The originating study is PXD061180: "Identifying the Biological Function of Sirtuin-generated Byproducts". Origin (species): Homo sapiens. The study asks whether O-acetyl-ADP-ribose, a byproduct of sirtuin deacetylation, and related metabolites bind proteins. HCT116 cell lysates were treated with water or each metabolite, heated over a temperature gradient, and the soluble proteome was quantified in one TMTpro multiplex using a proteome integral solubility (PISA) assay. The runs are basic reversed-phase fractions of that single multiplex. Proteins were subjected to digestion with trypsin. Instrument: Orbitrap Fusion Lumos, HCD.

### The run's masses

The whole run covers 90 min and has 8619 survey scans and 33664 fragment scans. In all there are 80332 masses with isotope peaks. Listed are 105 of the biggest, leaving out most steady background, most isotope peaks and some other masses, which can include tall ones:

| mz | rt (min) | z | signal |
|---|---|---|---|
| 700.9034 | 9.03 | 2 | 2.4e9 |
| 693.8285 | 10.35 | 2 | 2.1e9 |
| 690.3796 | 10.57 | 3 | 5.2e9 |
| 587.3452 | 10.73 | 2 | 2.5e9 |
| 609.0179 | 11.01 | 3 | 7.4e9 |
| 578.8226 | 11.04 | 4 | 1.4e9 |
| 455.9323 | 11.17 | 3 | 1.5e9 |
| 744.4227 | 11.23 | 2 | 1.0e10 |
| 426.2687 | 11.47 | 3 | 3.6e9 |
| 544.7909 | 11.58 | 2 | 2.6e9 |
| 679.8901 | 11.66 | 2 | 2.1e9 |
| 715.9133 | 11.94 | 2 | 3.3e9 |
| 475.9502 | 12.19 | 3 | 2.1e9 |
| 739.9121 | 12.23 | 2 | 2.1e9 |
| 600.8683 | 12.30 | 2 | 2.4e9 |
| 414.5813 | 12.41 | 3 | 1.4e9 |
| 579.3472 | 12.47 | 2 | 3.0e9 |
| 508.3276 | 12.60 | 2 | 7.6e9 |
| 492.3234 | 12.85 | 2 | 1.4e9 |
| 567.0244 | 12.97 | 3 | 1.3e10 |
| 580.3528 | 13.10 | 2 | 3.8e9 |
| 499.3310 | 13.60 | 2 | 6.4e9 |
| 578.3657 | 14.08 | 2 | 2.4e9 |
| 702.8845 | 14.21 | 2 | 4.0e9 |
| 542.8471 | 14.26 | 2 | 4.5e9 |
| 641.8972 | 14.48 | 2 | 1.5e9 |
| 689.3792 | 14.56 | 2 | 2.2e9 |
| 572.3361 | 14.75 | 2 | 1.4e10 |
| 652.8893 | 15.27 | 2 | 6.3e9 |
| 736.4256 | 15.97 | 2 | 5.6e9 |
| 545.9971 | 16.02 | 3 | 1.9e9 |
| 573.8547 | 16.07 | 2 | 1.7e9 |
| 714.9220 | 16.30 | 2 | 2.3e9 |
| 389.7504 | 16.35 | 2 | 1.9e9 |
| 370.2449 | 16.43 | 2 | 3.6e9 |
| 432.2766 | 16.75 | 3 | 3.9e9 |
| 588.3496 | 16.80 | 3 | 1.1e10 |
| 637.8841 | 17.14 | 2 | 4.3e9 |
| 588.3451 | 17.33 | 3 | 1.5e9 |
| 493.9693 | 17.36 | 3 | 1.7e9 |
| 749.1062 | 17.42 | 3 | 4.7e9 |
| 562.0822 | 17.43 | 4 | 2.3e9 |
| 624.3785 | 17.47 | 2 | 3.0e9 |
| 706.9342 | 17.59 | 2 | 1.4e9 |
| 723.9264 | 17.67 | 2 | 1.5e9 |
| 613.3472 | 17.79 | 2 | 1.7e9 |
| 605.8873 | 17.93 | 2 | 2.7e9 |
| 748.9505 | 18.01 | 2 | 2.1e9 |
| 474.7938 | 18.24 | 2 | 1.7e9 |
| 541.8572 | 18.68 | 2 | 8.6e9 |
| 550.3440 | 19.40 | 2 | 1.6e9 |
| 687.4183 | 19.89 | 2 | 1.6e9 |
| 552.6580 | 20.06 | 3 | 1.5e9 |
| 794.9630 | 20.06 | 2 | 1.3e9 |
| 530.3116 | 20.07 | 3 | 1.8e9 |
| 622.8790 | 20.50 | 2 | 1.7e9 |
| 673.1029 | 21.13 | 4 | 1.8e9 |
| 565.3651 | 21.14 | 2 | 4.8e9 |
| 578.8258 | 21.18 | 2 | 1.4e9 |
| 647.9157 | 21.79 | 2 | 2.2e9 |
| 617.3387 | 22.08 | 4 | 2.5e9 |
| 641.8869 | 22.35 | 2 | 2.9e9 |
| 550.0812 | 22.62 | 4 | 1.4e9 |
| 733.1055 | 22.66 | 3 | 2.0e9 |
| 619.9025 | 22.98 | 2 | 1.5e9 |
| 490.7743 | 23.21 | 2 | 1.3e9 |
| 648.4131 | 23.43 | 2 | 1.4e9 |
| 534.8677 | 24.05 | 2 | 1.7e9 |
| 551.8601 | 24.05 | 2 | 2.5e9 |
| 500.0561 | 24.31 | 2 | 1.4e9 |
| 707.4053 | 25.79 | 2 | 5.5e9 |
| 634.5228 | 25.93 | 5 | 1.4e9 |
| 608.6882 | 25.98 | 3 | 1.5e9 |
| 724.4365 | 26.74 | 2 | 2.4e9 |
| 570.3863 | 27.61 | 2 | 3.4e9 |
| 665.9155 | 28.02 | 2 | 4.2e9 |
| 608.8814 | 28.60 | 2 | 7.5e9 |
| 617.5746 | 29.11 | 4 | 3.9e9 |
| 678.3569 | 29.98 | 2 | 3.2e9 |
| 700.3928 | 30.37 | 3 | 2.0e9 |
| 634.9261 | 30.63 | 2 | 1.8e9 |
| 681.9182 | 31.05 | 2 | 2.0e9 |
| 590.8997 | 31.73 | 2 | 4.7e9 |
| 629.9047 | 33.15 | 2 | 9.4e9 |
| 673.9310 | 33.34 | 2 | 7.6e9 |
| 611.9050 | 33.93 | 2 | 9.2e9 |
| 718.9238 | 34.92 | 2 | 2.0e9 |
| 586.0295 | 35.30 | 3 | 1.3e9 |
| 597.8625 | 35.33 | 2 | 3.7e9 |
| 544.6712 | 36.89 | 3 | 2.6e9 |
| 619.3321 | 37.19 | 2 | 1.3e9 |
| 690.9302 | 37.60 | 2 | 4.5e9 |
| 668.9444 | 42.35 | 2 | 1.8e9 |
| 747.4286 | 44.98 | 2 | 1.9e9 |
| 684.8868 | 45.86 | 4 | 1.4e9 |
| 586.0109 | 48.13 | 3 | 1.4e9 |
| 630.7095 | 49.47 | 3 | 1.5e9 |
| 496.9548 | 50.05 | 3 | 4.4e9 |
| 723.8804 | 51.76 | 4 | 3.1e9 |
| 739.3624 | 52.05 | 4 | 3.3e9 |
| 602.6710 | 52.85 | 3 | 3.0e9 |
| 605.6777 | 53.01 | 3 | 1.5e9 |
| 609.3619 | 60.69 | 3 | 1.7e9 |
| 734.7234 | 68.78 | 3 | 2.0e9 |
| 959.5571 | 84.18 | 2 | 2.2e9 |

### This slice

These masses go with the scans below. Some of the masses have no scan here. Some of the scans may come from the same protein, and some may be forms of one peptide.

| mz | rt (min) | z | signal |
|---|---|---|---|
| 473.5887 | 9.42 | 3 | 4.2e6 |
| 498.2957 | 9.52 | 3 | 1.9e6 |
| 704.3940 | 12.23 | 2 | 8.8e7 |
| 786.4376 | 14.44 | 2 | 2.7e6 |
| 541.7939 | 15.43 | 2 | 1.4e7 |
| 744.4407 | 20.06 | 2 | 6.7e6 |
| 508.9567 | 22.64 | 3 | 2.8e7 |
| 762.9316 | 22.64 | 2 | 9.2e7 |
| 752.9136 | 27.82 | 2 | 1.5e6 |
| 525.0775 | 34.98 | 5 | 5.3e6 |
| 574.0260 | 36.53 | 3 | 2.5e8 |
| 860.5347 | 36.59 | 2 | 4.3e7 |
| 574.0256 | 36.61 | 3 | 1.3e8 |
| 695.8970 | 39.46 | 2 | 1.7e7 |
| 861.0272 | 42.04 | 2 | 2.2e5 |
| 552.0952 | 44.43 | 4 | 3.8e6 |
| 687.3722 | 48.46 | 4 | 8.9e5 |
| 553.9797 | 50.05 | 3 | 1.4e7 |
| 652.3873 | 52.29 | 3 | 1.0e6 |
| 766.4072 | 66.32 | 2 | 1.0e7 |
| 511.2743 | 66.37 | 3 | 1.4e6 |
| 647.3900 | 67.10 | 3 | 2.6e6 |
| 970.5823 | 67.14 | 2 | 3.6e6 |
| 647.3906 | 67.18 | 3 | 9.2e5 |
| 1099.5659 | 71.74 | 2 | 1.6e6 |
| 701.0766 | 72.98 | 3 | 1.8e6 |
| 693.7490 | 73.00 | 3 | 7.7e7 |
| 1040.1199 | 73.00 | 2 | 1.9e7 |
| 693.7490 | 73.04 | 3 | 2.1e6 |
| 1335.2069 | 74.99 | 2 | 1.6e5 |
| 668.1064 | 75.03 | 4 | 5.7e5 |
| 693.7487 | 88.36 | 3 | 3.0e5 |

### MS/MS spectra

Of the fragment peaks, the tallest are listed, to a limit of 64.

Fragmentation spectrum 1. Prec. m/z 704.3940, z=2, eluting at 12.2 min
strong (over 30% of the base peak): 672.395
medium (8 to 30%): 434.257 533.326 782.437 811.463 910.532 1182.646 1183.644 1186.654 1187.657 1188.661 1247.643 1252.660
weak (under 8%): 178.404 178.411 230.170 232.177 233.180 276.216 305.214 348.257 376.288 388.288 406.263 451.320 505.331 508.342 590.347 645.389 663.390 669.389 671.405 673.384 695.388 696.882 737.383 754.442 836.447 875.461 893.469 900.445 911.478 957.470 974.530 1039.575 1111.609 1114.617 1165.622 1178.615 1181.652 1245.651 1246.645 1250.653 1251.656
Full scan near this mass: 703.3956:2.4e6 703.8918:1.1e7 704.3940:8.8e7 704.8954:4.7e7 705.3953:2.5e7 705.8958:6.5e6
Match: (+304.21)-EVGM(+15.99)YGK(+304.21) (0.99)
Peak labels:
305.214,cleaved tag
406.263,a1
434.257,b1
451.320,y1
505.331,a2
508.342,y2
533.326,b2
590.347,b3
671.405,y3
672.395,precursor-CH4SO^2+
673.384,b4-CH4SO
695.388,precursor-H2O^2+
737.383,b4
754.442,y4-CH4SO
811.463,y5-CH4SO
836.447,b5-CH4SO
875.461,y5
893.469,b6-CH4SO
900.445,b5
910.532,y6-CH4SO
957.470,b6
974.530,y6

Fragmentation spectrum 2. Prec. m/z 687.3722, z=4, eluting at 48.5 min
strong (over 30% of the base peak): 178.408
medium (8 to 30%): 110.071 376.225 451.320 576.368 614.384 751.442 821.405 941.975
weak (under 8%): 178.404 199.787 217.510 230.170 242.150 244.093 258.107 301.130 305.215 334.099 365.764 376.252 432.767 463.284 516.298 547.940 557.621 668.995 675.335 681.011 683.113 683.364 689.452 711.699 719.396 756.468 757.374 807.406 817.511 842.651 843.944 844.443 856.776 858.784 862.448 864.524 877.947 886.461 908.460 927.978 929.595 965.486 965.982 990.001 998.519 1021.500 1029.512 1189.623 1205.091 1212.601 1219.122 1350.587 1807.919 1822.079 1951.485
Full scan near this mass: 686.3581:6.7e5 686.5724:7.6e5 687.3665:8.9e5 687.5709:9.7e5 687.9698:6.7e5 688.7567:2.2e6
Match: (+304.21)-ASLLQNESTNEQLQIHYK(+304.21) + a sodium ion in place of a proton (+21.982 Da) (site open) (0.90)
Peak labels:
110.071,immonium H
305.215,cleaved tag
376.225,y3^2+
376.252,b1
432.767,y4^2+
451.320,y1
463.284,b2
576.368,b3
614.384,y2
683.113,precursor-NH3^4+
683.364,precursor-NH3^4+ isotope
689.452,b4
751.442,y3
817.511,b5
843.944,y11^2+
844.443,y11^2+ isotope
864.524,y4
908.460,y12^2+
965.486,y13^2+
965.982,y13^2+ isotope
1029.512,y14^2+

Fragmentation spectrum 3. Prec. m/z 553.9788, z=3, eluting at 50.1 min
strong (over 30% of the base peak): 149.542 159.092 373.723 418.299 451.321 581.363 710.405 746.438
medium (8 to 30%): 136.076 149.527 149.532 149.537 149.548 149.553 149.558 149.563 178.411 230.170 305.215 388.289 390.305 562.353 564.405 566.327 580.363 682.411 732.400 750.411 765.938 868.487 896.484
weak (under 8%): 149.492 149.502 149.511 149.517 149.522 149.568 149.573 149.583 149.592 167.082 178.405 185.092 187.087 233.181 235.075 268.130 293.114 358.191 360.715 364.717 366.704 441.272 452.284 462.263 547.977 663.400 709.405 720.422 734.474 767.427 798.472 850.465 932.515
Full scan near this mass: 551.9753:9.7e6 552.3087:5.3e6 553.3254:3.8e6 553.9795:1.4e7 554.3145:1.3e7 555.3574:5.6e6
Match: (+304.21)-LYEWTT(-18.01)EK(+304.21) (0.70) / (+304.21)-LYEWT(-18.01)TEK(+304.21) (0.20)
Peak labels for the first candidate:
136.076,immonium Y
159.092,immonium W
167.082,int. TT(-18.01)-H2O
185.092,int. TT(-18.01)
293.114,int. YE
305.215,cleaved tag
373.723,y4-H2O^2+
390.305,a1
418.299,b1
451.321,y1
547.977,precursor-H2O^3+
562.353,y2-H2O
580.363,y2
581.363,b2
663.400,y3
682.411,a3
710.405,b3
746.438,y4-H2O
868.487,a4
896.484,b4
932.515,y5-H2O

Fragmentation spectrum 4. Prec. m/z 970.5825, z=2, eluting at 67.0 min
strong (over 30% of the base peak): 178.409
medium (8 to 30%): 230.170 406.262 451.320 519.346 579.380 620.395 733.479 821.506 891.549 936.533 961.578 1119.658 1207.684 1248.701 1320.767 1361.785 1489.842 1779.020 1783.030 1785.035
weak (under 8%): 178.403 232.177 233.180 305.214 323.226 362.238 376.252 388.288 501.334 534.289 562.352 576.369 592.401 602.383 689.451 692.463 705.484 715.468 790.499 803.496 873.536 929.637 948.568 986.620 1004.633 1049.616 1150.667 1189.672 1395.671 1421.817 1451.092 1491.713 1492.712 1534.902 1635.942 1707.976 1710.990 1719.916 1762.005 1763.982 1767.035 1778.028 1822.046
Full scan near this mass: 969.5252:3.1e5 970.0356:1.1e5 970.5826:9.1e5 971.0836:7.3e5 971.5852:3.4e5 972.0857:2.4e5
Match: (+304.21)-TLTIGTIDEIQK(+304.21) (0.99)
Peak labels:
305.214,cleaved tag
406.262,b1
451.320,y1
501.334,b2-H2O
519.346,b2
562.352,y2-NH3
579.380,y2
592.401,a3
602.383,b3-H2O
620.395,b3
692.463,y3
705.484,a4
715.468,b4-H2O
733.479,b4
790.499,b5
803.496,y4-H2O
821.506,y4
873.536,b6-H2O
891.549,b6
936.533,y5
961.578,precursor-H2O^2+
986.620,b7-H2O
1004.633,b7
1049.616,y6
1119.658,b8
1150.667,y7
1189.672,y8-H2O
1207.684,y8
1248.701,b9
1320.767,y9
1361.785,b10
1421.817,y10
1489.842,b11
1534.902,y11

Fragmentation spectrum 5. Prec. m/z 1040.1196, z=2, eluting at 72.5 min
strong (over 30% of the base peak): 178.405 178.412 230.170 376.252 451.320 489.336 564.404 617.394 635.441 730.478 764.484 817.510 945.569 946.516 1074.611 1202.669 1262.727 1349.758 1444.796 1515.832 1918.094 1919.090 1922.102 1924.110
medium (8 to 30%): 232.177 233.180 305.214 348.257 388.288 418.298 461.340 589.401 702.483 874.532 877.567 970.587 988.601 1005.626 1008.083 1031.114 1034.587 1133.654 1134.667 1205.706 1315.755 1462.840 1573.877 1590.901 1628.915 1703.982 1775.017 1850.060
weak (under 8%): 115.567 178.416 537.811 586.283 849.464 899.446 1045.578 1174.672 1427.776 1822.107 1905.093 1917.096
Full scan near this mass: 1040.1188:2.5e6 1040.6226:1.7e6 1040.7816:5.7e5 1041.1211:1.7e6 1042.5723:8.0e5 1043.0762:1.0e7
Match: (+304.21)-AIQLSGAEQLEALK(+304.21) (0.99)
Peak labels:
305.214,cleaved tag
348.257,a1
376.252,b1
451.320,y1
461.340,a2
489.336,b2
564.404,y2
589.401,a3
617.394,b3
635.441,y3
702.483,a4
730.478,b4
764.484,y4
817.510,b5
874.532,b6
877.567,y5
945.569,b7
988.601,y6-NH3
1005.626,y6
1031.114,precursor-H2O^2+
1074.611,b8
1134.667,y7
1174.672,a9
1202.669,b9
1205.706,y8
1262.727,y9
1315.755,b10
1349.758,y10
1427.776,b11-NH3
1444.796,b11
1462.840,y11
1515.832,b12
1573.877,y12-NH3
1590.901,y12
1628.915,b13
1703.982,y13

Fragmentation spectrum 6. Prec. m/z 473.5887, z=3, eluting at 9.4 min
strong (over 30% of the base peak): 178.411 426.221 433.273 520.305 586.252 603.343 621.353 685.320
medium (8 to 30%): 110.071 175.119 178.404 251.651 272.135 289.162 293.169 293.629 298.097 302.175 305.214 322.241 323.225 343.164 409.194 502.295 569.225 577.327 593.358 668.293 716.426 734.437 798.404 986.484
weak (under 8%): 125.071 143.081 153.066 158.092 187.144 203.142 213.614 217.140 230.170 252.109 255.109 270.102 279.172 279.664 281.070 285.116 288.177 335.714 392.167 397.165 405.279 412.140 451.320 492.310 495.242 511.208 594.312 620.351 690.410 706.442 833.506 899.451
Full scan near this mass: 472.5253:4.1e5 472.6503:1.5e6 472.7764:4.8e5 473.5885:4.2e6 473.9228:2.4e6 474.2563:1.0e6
Match: (+304.21)-QSTIVC(+57.02)HNR (0.99)
Peak labels:
110.071,immonium H
158.092,y1-NH3
175.119,y1
213.614,y3^2+
252.109,int. HN
270.102,int. C(+57.02)H-CO
272.135,y2-NH3
285.116,y4-NH3^2+
289.162,y2
293.629,y4^2+
298.097,int. C(+57.02)H
305.214,cleaved tag
343.164,y5^2+
397.165,int. VC(+57.02)H
405.279,a1
409.194,y3-NH3
412.140,int. C(+57.02)HN
426.221,y3
433.273,b1
492.310,a2
502.295,b2-H2O
511.208,int. VC(+57.02)HN
520.305,b2
569.225,y4-NH3
586.252,y4
593.358,a3
603.343,b3-H2O
621.353,b3
668.293,y5-NH3
685.320,y5
706.442,a4
716.426,b4-H2O
734.437,b4
798.404,y6
833.506,b5
899.451,y7
986.484,y8

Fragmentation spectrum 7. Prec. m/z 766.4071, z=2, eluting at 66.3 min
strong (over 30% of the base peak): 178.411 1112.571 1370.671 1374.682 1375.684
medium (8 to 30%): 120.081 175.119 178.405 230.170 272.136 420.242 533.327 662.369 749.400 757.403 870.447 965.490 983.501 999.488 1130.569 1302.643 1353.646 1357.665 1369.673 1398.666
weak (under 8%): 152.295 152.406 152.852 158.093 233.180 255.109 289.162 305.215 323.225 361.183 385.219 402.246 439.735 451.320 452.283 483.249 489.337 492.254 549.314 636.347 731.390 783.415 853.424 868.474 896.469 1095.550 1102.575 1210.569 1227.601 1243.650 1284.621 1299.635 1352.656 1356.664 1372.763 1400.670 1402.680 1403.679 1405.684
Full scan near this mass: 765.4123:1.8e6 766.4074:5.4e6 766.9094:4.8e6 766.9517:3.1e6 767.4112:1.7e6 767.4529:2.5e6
Match: (+304.21)-DIESFSFLNR (0.99)
Peak labels:
120.081,immonium F
158.093,y1-NH3
175.119,y1
272.136,y2-NH3
289.162,y2
305.215,cleaved tag
385.219,y3-NH3
402.246,y3
420.242,b1
533.327,b2
549.314,y4
636.347,y5
662.369,b3
731.390,b4-H2O
749.400,b4
757.403,precursor-H2O^2+
783.415,y6
853.424,y7-NH3
868.474,a5
870.447,y7
896.469,b5
965.490,b6-H2O
983.501,b6
999.488,y8
1095.550,y9-NH3
1102.575,a7
1112.571,y9
1130.569,b7
1243.650,b8

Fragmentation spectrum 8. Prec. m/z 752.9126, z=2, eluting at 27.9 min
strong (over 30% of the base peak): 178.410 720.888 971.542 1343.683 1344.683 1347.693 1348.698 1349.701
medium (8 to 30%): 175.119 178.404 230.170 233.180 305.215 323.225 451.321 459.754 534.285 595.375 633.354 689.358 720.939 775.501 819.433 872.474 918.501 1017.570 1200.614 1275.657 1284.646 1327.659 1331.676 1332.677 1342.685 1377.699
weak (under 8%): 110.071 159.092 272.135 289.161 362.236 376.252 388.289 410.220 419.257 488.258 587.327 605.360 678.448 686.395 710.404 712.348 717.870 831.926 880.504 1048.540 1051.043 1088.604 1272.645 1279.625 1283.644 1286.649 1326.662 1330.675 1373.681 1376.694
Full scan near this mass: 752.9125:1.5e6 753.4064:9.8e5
Match: (+304.21)-GGDVWVVAQNR (0.99)
Peak labels:
159.092,immonium W
175.119,y1
272.135,y2-NH3
289.161,y2
305.215,cleaved tag
362.236,b1
419.257,b2
488.258,y4
534.285,b3
587.327,y5
605.360,a4
633.354,b4
686.395,y6
819.433,b5
872.474,y7
918.501,b6
971.542,y8
1017.570,b7
1088.604,b8

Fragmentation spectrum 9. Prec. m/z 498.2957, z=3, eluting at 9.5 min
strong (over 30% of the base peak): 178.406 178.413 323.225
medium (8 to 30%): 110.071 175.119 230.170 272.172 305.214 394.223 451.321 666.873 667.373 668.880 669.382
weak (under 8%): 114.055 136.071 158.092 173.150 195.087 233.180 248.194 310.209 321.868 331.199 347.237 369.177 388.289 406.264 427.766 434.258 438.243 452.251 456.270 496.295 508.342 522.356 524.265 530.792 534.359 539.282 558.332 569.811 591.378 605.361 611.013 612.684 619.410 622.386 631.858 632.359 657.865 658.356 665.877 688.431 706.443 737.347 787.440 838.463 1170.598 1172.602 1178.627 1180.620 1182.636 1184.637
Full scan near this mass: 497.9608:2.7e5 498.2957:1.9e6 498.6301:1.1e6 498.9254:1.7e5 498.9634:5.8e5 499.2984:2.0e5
Match: (+304.21)-RNPDSPAK(+304.21) (0.90)
Peak labels:
305.214,cleaved tag
310.209,y3^2+
394.223,b4^2+
451.321,y1
522.356,y2
558.332,b2-NH3
619.410,y3
688.431,y4-H2O
706.443,y4
787.440,b4

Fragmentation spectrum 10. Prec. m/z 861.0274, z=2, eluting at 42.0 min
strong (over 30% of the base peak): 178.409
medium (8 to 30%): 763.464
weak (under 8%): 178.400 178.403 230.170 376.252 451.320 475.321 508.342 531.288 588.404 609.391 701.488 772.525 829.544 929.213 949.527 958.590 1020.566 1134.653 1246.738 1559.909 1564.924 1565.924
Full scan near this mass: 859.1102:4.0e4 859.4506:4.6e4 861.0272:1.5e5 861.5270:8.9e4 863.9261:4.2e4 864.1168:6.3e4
Match: (+304.21)-AVLIAGQ(+0.98)PGTGK(+304.21) (0.99)
Peak labels:
376.252,b1
451.320,y1
475.321,b2
508.342,y2
588.404,b3
609.391,y3
701.488,b4
763.464,y5
772.525,b5
829.544,b6
949.527,y7
958.590,b7
1020.566,y8
1246.738,y10

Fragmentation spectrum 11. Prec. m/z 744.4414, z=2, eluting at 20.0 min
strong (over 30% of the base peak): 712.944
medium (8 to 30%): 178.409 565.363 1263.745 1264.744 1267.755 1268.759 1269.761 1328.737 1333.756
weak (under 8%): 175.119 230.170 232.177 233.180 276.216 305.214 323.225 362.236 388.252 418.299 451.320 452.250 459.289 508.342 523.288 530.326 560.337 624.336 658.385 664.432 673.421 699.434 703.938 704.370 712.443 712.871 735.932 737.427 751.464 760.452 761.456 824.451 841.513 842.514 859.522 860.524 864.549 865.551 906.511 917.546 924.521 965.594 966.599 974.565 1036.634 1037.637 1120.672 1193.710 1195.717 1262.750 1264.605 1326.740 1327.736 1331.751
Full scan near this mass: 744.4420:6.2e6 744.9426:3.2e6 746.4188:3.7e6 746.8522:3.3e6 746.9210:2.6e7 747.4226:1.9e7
Match: (+304.21)-M(+15.99)ATLSVGGK(+304.21) (0.90)
Peak labels:
305.214,cleaved tag
451.320,y1
452.250,b1
459.289,b2-CH4SO
508.342,y2
523.288,b2
560.337,b3-CH4SO
565.363,y3
624.336,b3
664.432,y4
673.421,b4-CH4SO
712.443,precursor-CH4SO^2+
735.932,precursor-NH3^2+
737.427,b4
751.464,y5
760.452,b5-CH4SO
824.451,b5
859.522,b6-CH4SO
864.549,y6
865.551,y6 isotope
965.594,y7
1036.634,y8

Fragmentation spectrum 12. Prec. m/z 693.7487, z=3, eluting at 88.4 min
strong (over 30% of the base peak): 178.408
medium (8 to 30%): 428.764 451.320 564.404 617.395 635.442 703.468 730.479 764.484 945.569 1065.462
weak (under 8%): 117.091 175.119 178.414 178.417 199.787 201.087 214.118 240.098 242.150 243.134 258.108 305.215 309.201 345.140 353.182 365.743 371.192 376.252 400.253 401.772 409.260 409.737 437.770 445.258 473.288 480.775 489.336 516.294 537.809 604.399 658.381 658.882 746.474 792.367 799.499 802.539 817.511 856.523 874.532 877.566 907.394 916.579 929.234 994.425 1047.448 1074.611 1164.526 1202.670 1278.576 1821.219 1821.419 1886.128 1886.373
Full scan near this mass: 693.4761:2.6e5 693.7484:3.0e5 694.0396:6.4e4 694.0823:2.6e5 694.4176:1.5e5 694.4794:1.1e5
Same neutral mass as scan 5, at another charge, but 16 min later. Recurring here: scan 5's b7, b8, b9, y1, y2, y3, y4 and y5.
Match: (+304.21)-AIQLSGAEQLEALK(+304.21) (0.99)
Peak labels:
240.098,int. GAE-H2O
258.108,int. GAE
305.215,cleaved tag
345.140,int. SGAE
353.182,int. EQL-H2O
371.192,int. EQL
376.252,b1
451.320,y1
489.336,b2
564.404,y2
617.395,b3
635.442,y3
730.479,b4
746.474,y4-H2O
764.484,y4
799.499,b5-H2O
817.511,b5
856.523,b6-H2O
874.532,b6
877.566,y5
945.569,b7
1074.611,b8
1202.670,b9

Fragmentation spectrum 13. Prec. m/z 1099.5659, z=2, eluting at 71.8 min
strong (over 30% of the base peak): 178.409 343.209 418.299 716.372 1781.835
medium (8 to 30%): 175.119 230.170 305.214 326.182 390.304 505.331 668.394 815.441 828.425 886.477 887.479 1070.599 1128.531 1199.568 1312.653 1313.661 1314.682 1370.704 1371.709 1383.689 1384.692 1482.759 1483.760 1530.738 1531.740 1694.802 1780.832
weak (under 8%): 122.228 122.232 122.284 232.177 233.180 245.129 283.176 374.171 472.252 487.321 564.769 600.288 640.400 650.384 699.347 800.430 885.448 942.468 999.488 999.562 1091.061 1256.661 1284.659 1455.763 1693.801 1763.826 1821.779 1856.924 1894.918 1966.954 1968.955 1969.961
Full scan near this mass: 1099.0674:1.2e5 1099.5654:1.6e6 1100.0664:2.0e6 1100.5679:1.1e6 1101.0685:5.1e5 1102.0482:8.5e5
Match: (+304.21)-LSYC(+57.02)GGGEALAVPFEPAR (0.99)
Peak labels:
175.119,y1
245.129,int. PF
305.214,cleaved tag
326.182,y3-NH3
343.209,y3
374.171,int. PFE
390.304,a1
418.299,b1
472.252,y4
487.321,b2-H2O
505.331,b2
640.400,a3
650.384,b3-H2O
668.394,b3
699.347,y6-NH3
716.372,y6
800.430,a4
815.441,y7
828.425,b4
885.448,b5
886.477,y8
887.479,y8 isotope
942.468,b6
999.488,b7
999.562,y9
1070.599,y10
1091.061,precursor-NH3^2+
1128.531,b8
1199.568,b9
1256.661,y12
1284.659,a10
1312.653,b10
1313.661,b10 isotope
1370.704,y14
1383.689,b11
1384.692,b11 isotope
1482.759,b12
1483.760,b12 isotope
1530.738,y15
1693.801,y16
1780.832,y17

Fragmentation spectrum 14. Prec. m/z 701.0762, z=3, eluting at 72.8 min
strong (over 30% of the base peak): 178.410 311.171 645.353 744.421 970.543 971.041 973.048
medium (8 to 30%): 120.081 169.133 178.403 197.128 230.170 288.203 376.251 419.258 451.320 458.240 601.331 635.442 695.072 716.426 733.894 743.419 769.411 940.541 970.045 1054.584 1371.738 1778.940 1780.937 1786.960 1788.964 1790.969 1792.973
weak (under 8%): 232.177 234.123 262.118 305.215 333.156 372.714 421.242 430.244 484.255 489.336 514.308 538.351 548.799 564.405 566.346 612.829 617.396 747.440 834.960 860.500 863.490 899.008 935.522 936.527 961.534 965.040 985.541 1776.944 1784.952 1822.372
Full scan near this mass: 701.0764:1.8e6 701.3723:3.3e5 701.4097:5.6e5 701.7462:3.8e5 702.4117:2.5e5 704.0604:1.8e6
Match: (+304.21)-AIQLSGAEQLEALK(+304.21), carrying a sodium ion in place of a proton (+21.982 Da) at an undetermined site (0.40)
Peak labels:
305.215,cleaved tag
376.251,b1
451.320,y1
489.336,b2
564.405,y2
617.396,b3
635.442,y3
695.072,precursor-H2O^3+
863.490,y13^2+
1371.738,y10

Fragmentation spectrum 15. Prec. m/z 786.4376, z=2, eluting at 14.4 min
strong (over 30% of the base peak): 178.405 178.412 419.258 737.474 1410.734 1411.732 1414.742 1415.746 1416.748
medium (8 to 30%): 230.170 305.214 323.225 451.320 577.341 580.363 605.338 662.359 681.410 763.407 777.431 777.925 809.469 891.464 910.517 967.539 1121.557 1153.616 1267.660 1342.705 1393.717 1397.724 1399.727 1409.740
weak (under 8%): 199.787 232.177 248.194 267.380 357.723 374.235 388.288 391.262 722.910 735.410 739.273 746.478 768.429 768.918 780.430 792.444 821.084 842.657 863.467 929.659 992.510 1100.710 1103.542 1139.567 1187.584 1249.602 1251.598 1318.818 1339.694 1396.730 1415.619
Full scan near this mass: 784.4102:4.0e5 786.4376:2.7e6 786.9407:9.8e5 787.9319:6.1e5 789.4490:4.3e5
Match: (+304.21)-NWGTQTEK(+304.21) (0.99)
Peak labels:
305.214,cleaved tag
391.262,a1
419.258,b1
451.320,y1
577.341,a2
580.363,y2
605.338,b2
662.359,b3
681.410,y3
735.410,a4
763.407,b4
777.431,precursor-H2O^2+
777.925,precursor-NH3^2+
792.444,y4-NH3
809.469,y4
863.467,a5
891.464,b5
910.517,y5
967.539,y6
992.510,b6
1103.542,b7-H2O
1121.557,b7
1153.616,y7

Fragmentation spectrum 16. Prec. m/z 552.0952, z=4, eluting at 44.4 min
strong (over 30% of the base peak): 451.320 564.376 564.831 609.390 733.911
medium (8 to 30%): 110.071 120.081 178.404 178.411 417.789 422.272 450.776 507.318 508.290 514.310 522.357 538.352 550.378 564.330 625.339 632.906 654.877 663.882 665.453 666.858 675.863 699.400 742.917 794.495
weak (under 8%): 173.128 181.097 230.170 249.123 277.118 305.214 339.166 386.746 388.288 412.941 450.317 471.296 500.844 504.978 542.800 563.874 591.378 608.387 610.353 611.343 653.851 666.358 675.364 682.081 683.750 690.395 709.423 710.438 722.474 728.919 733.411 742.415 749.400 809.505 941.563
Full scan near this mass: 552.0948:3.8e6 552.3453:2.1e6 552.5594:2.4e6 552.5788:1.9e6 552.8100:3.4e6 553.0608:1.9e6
Match: (+304.21)-PK(+304.21)PPVHFEITK(+304.21) (0.99)
Peak labels:
110.071,immonium H
120.081,immonium F
305.214,cleaved tag
417.789,b2^2+
422.272,b6^3+
451.320,y1
471.296,b7^3+
514.310,b8^3+
564.376,b5^2+
632.906,b6^2+
665.453,y3
794.495,y4
941.563,y5

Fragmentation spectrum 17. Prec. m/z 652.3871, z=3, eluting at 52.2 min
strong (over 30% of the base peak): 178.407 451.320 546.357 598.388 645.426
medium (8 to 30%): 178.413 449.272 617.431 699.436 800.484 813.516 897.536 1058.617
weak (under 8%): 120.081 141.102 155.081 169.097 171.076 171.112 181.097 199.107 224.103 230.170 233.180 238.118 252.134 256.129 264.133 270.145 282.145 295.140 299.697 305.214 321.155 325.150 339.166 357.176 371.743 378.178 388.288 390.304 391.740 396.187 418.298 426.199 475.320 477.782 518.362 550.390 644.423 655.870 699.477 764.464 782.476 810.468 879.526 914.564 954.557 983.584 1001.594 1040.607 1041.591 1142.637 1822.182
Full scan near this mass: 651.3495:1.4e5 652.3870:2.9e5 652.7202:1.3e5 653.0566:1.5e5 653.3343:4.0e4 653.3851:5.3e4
Match: (+304.21)-LGAVPATSGPTTFK(+304.21) (0.99)
Peak labels:
120.081,immonium F
141.102,int. PA-CO
155.081,int. GP
169.097,int. PA
171.112,int. AV
181.097,int. PT-H2O
199.107,int. PT
238.118,int. GPT-H2O
252.134,int. PAT-H2O
256.129,int. GPT
270.145,int. PAT
299.697,y2^2+
305.214,cleaved tag
357.176,int. PATS
390.304,a1
391.740,y4-H2O^2+
418.298,b1
449.272,y5^2+
451.320,y1
475.320,b2
477.782,y6^2+
518.362,a3
546.357,b3
598.388,y2
617.431,a4
645.426,b4
655.870,y10^2+
699.436,y3
782.476,y4-H2O
800.484,y4
813.516,b6
879.526,y5-H2O
897.536,y5
914.564,b7
954.557,y6
983.584,b8-H2O
1001.594,b8
1040.607,b9-H2O
1041.591,y7
1058.617,b9
1142.637,y8

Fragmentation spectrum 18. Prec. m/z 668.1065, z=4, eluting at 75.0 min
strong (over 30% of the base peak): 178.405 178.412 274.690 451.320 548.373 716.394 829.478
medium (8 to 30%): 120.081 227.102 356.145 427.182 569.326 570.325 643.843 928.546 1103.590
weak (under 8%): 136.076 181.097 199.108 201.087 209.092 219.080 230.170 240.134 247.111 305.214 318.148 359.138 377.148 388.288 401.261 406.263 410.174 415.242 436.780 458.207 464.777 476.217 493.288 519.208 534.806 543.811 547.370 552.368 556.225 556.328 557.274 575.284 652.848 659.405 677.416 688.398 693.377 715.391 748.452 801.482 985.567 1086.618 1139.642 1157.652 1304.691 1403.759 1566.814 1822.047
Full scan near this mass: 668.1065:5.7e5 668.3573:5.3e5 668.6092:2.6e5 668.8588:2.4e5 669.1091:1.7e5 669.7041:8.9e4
Match: (+304.21)-TYFIVGTAM(+15.99)VYPEEAEPK(+304.21) (0.99)
Peak labels:
120.081,immonium F
136.076,immonium Y
199.108,int. PE-CO
201.087,int. EA
209.092,int. PE-H2O
219.080,int. AM(+15.99)
227.102,int. PE
247.111,int. M(+15.99)V
274.690,y2^2+
305.214,cleaved tag
318.148,int. AM(+15.99)V
356.145,int. PEE
377.148,int. GTAM(+15.99)
406.263,b1
410.174,int. M(+15.99)VY
427.182,int. PEEA
451.320,y1
519.208,int. YPEE
548.373,y2
556.225,int. PEEAE
569.326,b2
659.405,y3-H2O
677.416,y3
688.398,a3
716.394,b3
748.452,y4
801.482,a4
829.478,b4
928.546,b5
985.567,b6
1086.618,b7
1103.590,y7
1139.642,b8-H2O
1157.652,b8
1304.691,b9
1403.759,b10
1566.814,b11

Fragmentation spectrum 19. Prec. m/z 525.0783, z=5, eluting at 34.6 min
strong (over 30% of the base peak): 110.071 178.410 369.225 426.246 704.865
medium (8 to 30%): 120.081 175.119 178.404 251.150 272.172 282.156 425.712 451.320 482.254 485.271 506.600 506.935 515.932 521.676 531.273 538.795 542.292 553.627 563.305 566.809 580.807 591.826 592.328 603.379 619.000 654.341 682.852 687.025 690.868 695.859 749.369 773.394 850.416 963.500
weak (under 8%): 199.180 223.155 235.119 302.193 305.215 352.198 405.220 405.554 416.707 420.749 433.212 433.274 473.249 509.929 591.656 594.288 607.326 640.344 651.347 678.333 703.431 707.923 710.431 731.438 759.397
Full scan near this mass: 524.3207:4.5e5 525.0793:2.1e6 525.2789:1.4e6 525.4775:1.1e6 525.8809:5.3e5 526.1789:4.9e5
Match: (+304.21)-C(+57.02)EDRPVVFTHLLTADHGPPR (0.99)
Peak labels:
110.071,immonium H
120.081,immonium F
175.119,y1
223.155,int. HL-CO
251.150,int. HL
272.172,y2
282.156,y5^2+
305.215,cleaved tag
352.198,y3-NH3
369.225,y3
405.220,y11^3+
405.554,y11^3+ isotope
416.707,y8-H2O^2+
425.712,y8^2+
426.246,y4
433.212,b4^2+
473.249,y9-H2O^2+
482.254,y9^2+
515.932,b10^3+
521.676,precursor-NH3^5+
531.273,b6^2+
538.795,y10^2+
553.627,b11^3+
563.305,y5
580.807,b7^2+
594.288,b2
607.326,y11^2+
654.341,b8^2+
678.333,y6
687.025,b15^3+
695.859,b9-H2O^2+
704.865,b9^2+
749.369,y7
773.394,b10^2+
850.416,y8
963.500,y9

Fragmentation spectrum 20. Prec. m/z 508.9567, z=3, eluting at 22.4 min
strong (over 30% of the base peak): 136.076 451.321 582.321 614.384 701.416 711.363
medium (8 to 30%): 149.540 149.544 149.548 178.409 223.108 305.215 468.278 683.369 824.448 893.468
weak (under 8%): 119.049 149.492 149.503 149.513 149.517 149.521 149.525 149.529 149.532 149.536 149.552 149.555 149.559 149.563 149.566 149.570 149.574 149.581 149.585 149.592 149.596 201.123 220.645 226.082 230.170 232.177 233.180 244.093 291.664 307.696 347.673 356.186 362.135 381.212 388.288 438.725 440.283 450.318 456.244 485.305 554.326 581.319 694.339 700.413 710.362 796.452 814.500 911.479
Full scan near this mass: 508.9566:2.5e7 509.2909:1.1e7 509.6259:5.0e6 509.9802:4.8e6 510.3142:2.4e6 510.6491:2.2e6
Match: (+304.21)-YNELSYK(+304.21) (0.98)
Peak labels:
136.076,immonium Y
201.123,int. LS
226.082,int. NE-H2O
244.093,int. NE
305.215,cleaved tag
307.696,y2^2+
440.283,a1
451.321,y1
468.278,b1
554.326,a2
582.321,b2
614.384,y2
683.369,a3
694.339,b3-NH3
701.416,y3
711.363,b3
796.452,a4
814.500,y4
824.448,b4
893.468,b5-H2O
911.479,b5

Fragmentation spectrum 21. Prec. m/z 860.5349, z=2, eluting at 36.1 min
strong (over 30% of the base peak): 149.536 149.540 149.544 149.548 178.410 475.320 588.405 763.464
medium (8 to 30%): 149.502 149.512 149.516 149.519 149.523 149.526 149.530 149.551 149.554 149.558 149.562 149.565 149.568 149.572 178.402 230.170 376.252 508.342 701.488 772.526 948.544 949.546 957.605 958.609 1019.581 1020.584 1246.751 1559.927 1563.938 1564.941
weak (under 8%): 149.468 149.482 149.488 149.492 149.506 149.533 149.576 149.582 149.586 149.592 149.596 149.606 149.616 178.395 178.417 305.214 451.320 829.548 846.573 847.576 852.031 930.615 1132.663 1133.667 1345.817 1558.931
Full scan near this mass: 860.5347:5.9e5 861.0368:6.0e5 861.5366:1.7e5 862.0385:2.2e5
Against scan 10, this peptide measures about 0.98 Da lighter. The peaks in common include that scan's b2, b3, b4, b5, b6, y1, y2 and y5. Moved by the same mass: that scan's b7 to 957.605, y7 to 948.544, y8 to 1019.581.
Match: (+304.21)-AVLIAGQPGTGK(+304.21) (0.99)
Peak labels:
305.214,cleaved tag
376.252,b1
451.320,y1
475.320,b2
508.342,y2
588.405,b3
701.488,b4
763.464,y5
772.526,b5
829.548,b6
948.544,y7
949.546,y7 isotope
957.605,b7
1019.581,y8
1132.663,y9

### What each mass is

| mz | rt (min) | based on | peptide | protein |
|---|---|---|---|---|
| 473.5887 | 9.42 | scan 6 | (+304.21)-QSTIVC(+57.02)HNR | DDB1 |
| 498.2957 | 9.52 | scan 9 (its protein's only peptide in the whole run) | (+304.21)-RNPDSPAK(+304.21) | MRPS15 (rests on one peptide) |
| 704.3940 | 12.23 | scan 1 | (+304.21)-EVGM(+15.99)YGK(+304.21) | DDB1 |
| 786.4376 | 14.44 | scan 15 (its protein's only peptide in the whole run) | (+304.21)-NWGTQTEK(+304.21) | MPHOSPH9 (rests on one peptide) |
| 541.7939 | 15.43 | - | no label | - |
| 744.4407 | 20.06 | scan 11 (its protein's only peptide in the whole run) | (+304.21)-M(+15.99)ATLSVGGK(+304.21) | MRPL3 (rests on one peptide) |
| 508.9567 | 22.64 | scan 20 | (+304.21)-YNELSYK(+304.21) | COPS4 |
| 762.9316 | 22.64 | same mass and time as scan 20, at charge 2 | (+304.21)-YNELSYK(+304.21) | COPS4 |
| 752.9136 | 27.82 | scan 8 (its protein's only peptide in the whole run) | (+304.21)-GGDVWVVAQNR | GTPBP10 (rests on one peptide) |
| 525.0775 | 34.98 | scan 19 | (+304.21)-C(+57.02)EDRPVVFTHLLTADHGPPR | C8orf82 |
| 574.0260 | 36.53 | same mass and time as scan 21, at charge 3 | (+304.21)-AVLIAGQPGTGK(+304.21) | RUVBL2 |
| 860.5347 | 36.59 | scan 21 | (+304.21)-AVLIAGQPGTGK(+304.21) | RUVBL2 |
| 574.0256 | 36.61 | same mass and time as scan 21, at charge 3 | (+304.21)-AVLIAGQPGTGK(+304.21) | RUVBL2 |
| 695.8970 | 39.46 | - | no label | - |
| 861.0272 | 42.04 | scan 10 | (+304.21)-AVLIAGQ(+0.98)PGTGK(+304.21) | RUVBL2 |
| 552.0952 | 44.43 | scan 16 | (+304.21)-PK(+304.21)PPVHFEITK(+304.21) | ARHGAP35 |
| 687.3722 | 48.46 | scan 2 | (+304.21)-ASLLQNESTNEQLQIHYK(+304.21) and a sodium ion in place of a proton (+21.982 Da), position not fixed by the fragments | COPS4 |
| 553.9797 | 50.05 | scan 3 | (+304.21)-LYEWTT(-18.01)EK(+304.21) (site uncertain) | DDB1 |
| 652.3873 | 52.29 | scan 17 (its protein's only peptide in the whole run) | (+304.21)-LGAVPATSGPTTFK(+304.21) | ZNF512 (rests on one peptide) |
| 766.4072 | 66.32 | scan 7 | (+304.21)-DIESFSFLNR | RUVBL2 |
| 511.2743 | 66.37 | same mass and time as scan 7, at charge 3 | (+304.21)-DIESFSFLNR | RUVBL2 |
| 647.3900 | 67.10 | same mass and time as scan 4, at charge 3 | (+304.21)-TLTIGTIDEIQK(+304.21) | DDB1 |
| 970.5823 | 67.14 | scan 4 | (+304.21)-TLTIGTIDEIQK(+304.21) | DDB1 |
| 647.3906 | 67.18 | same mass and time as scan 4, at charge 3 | (+304.21)-TLTIGTIDEIQK(+304.21) | DDB1 |
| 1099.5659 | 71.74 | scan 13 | (+304.21)-LSYC(+57.02)GGGEALAVPFEPAR | C8orf82 |
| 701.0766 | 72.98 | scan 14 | (+304.21)-AIQLSGAEQLEALK(+304.21), carrying a sodium ion in place of a proton (+21.982 Da) at an undetermined site (only a guess) | COPS4, if the peptide is right |
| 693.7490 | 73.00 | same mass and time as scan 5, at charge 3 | (+304.21)-AIQLSGAEQLEALK(+304.21) | COPS4 |
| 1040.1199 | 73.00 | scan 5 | (+304.21)-AIQLSGAEQLEALK(+304.21) | COPS4 |
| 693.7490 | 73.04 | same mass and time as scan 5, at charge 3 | (+304.21)-AIQLSGAEQLEALK(+304.21) | COPS4 |
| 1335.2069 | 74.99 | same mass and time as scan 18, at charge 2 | (+304.21)-TYFIVGTAM(+15.99)VYPEEAEPK(+304.21) | DDB1 |
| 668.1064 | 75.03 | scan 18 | (+304.21)-TYFIVGTAM(+15.99)VYPEEAEPK(+304.21) | DDB1 |
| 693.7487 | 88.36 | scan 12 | (+304.21)-AIQLSGAEQLEALK(+304.21) | COPS4 |

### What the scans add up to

- Scans 1, 3, 4, 6 and 18: 5 peptides of DNA damage-binding protein 1 (DDB1, Q16531). These scans cover residues 54-60, 255-263, 698-709, 827-844 and 890-897 of its 1140 residues.
- Scans 2, 5, 12 and 20: 3 peptides of COP9 signalosome complex subunit 4 (COPS4, Q9BT78). These scans cover residues 33-46, 171-188 and 208-214 of its 406 residues. Scan 14 may belong here too.
- Scans 7, 10 and 21: 2 peptides of RuvB-like 2 (RUVBL2, Q9Y230). These scans cover residues 72-83 and 305-314 of its 463 residues.
- Scans 13 and 19: 2 peptides of UPF0598 protein C8orf82 (C8orf82, Q6P1X6). These scans cover residues 107-144 of its 216 residues.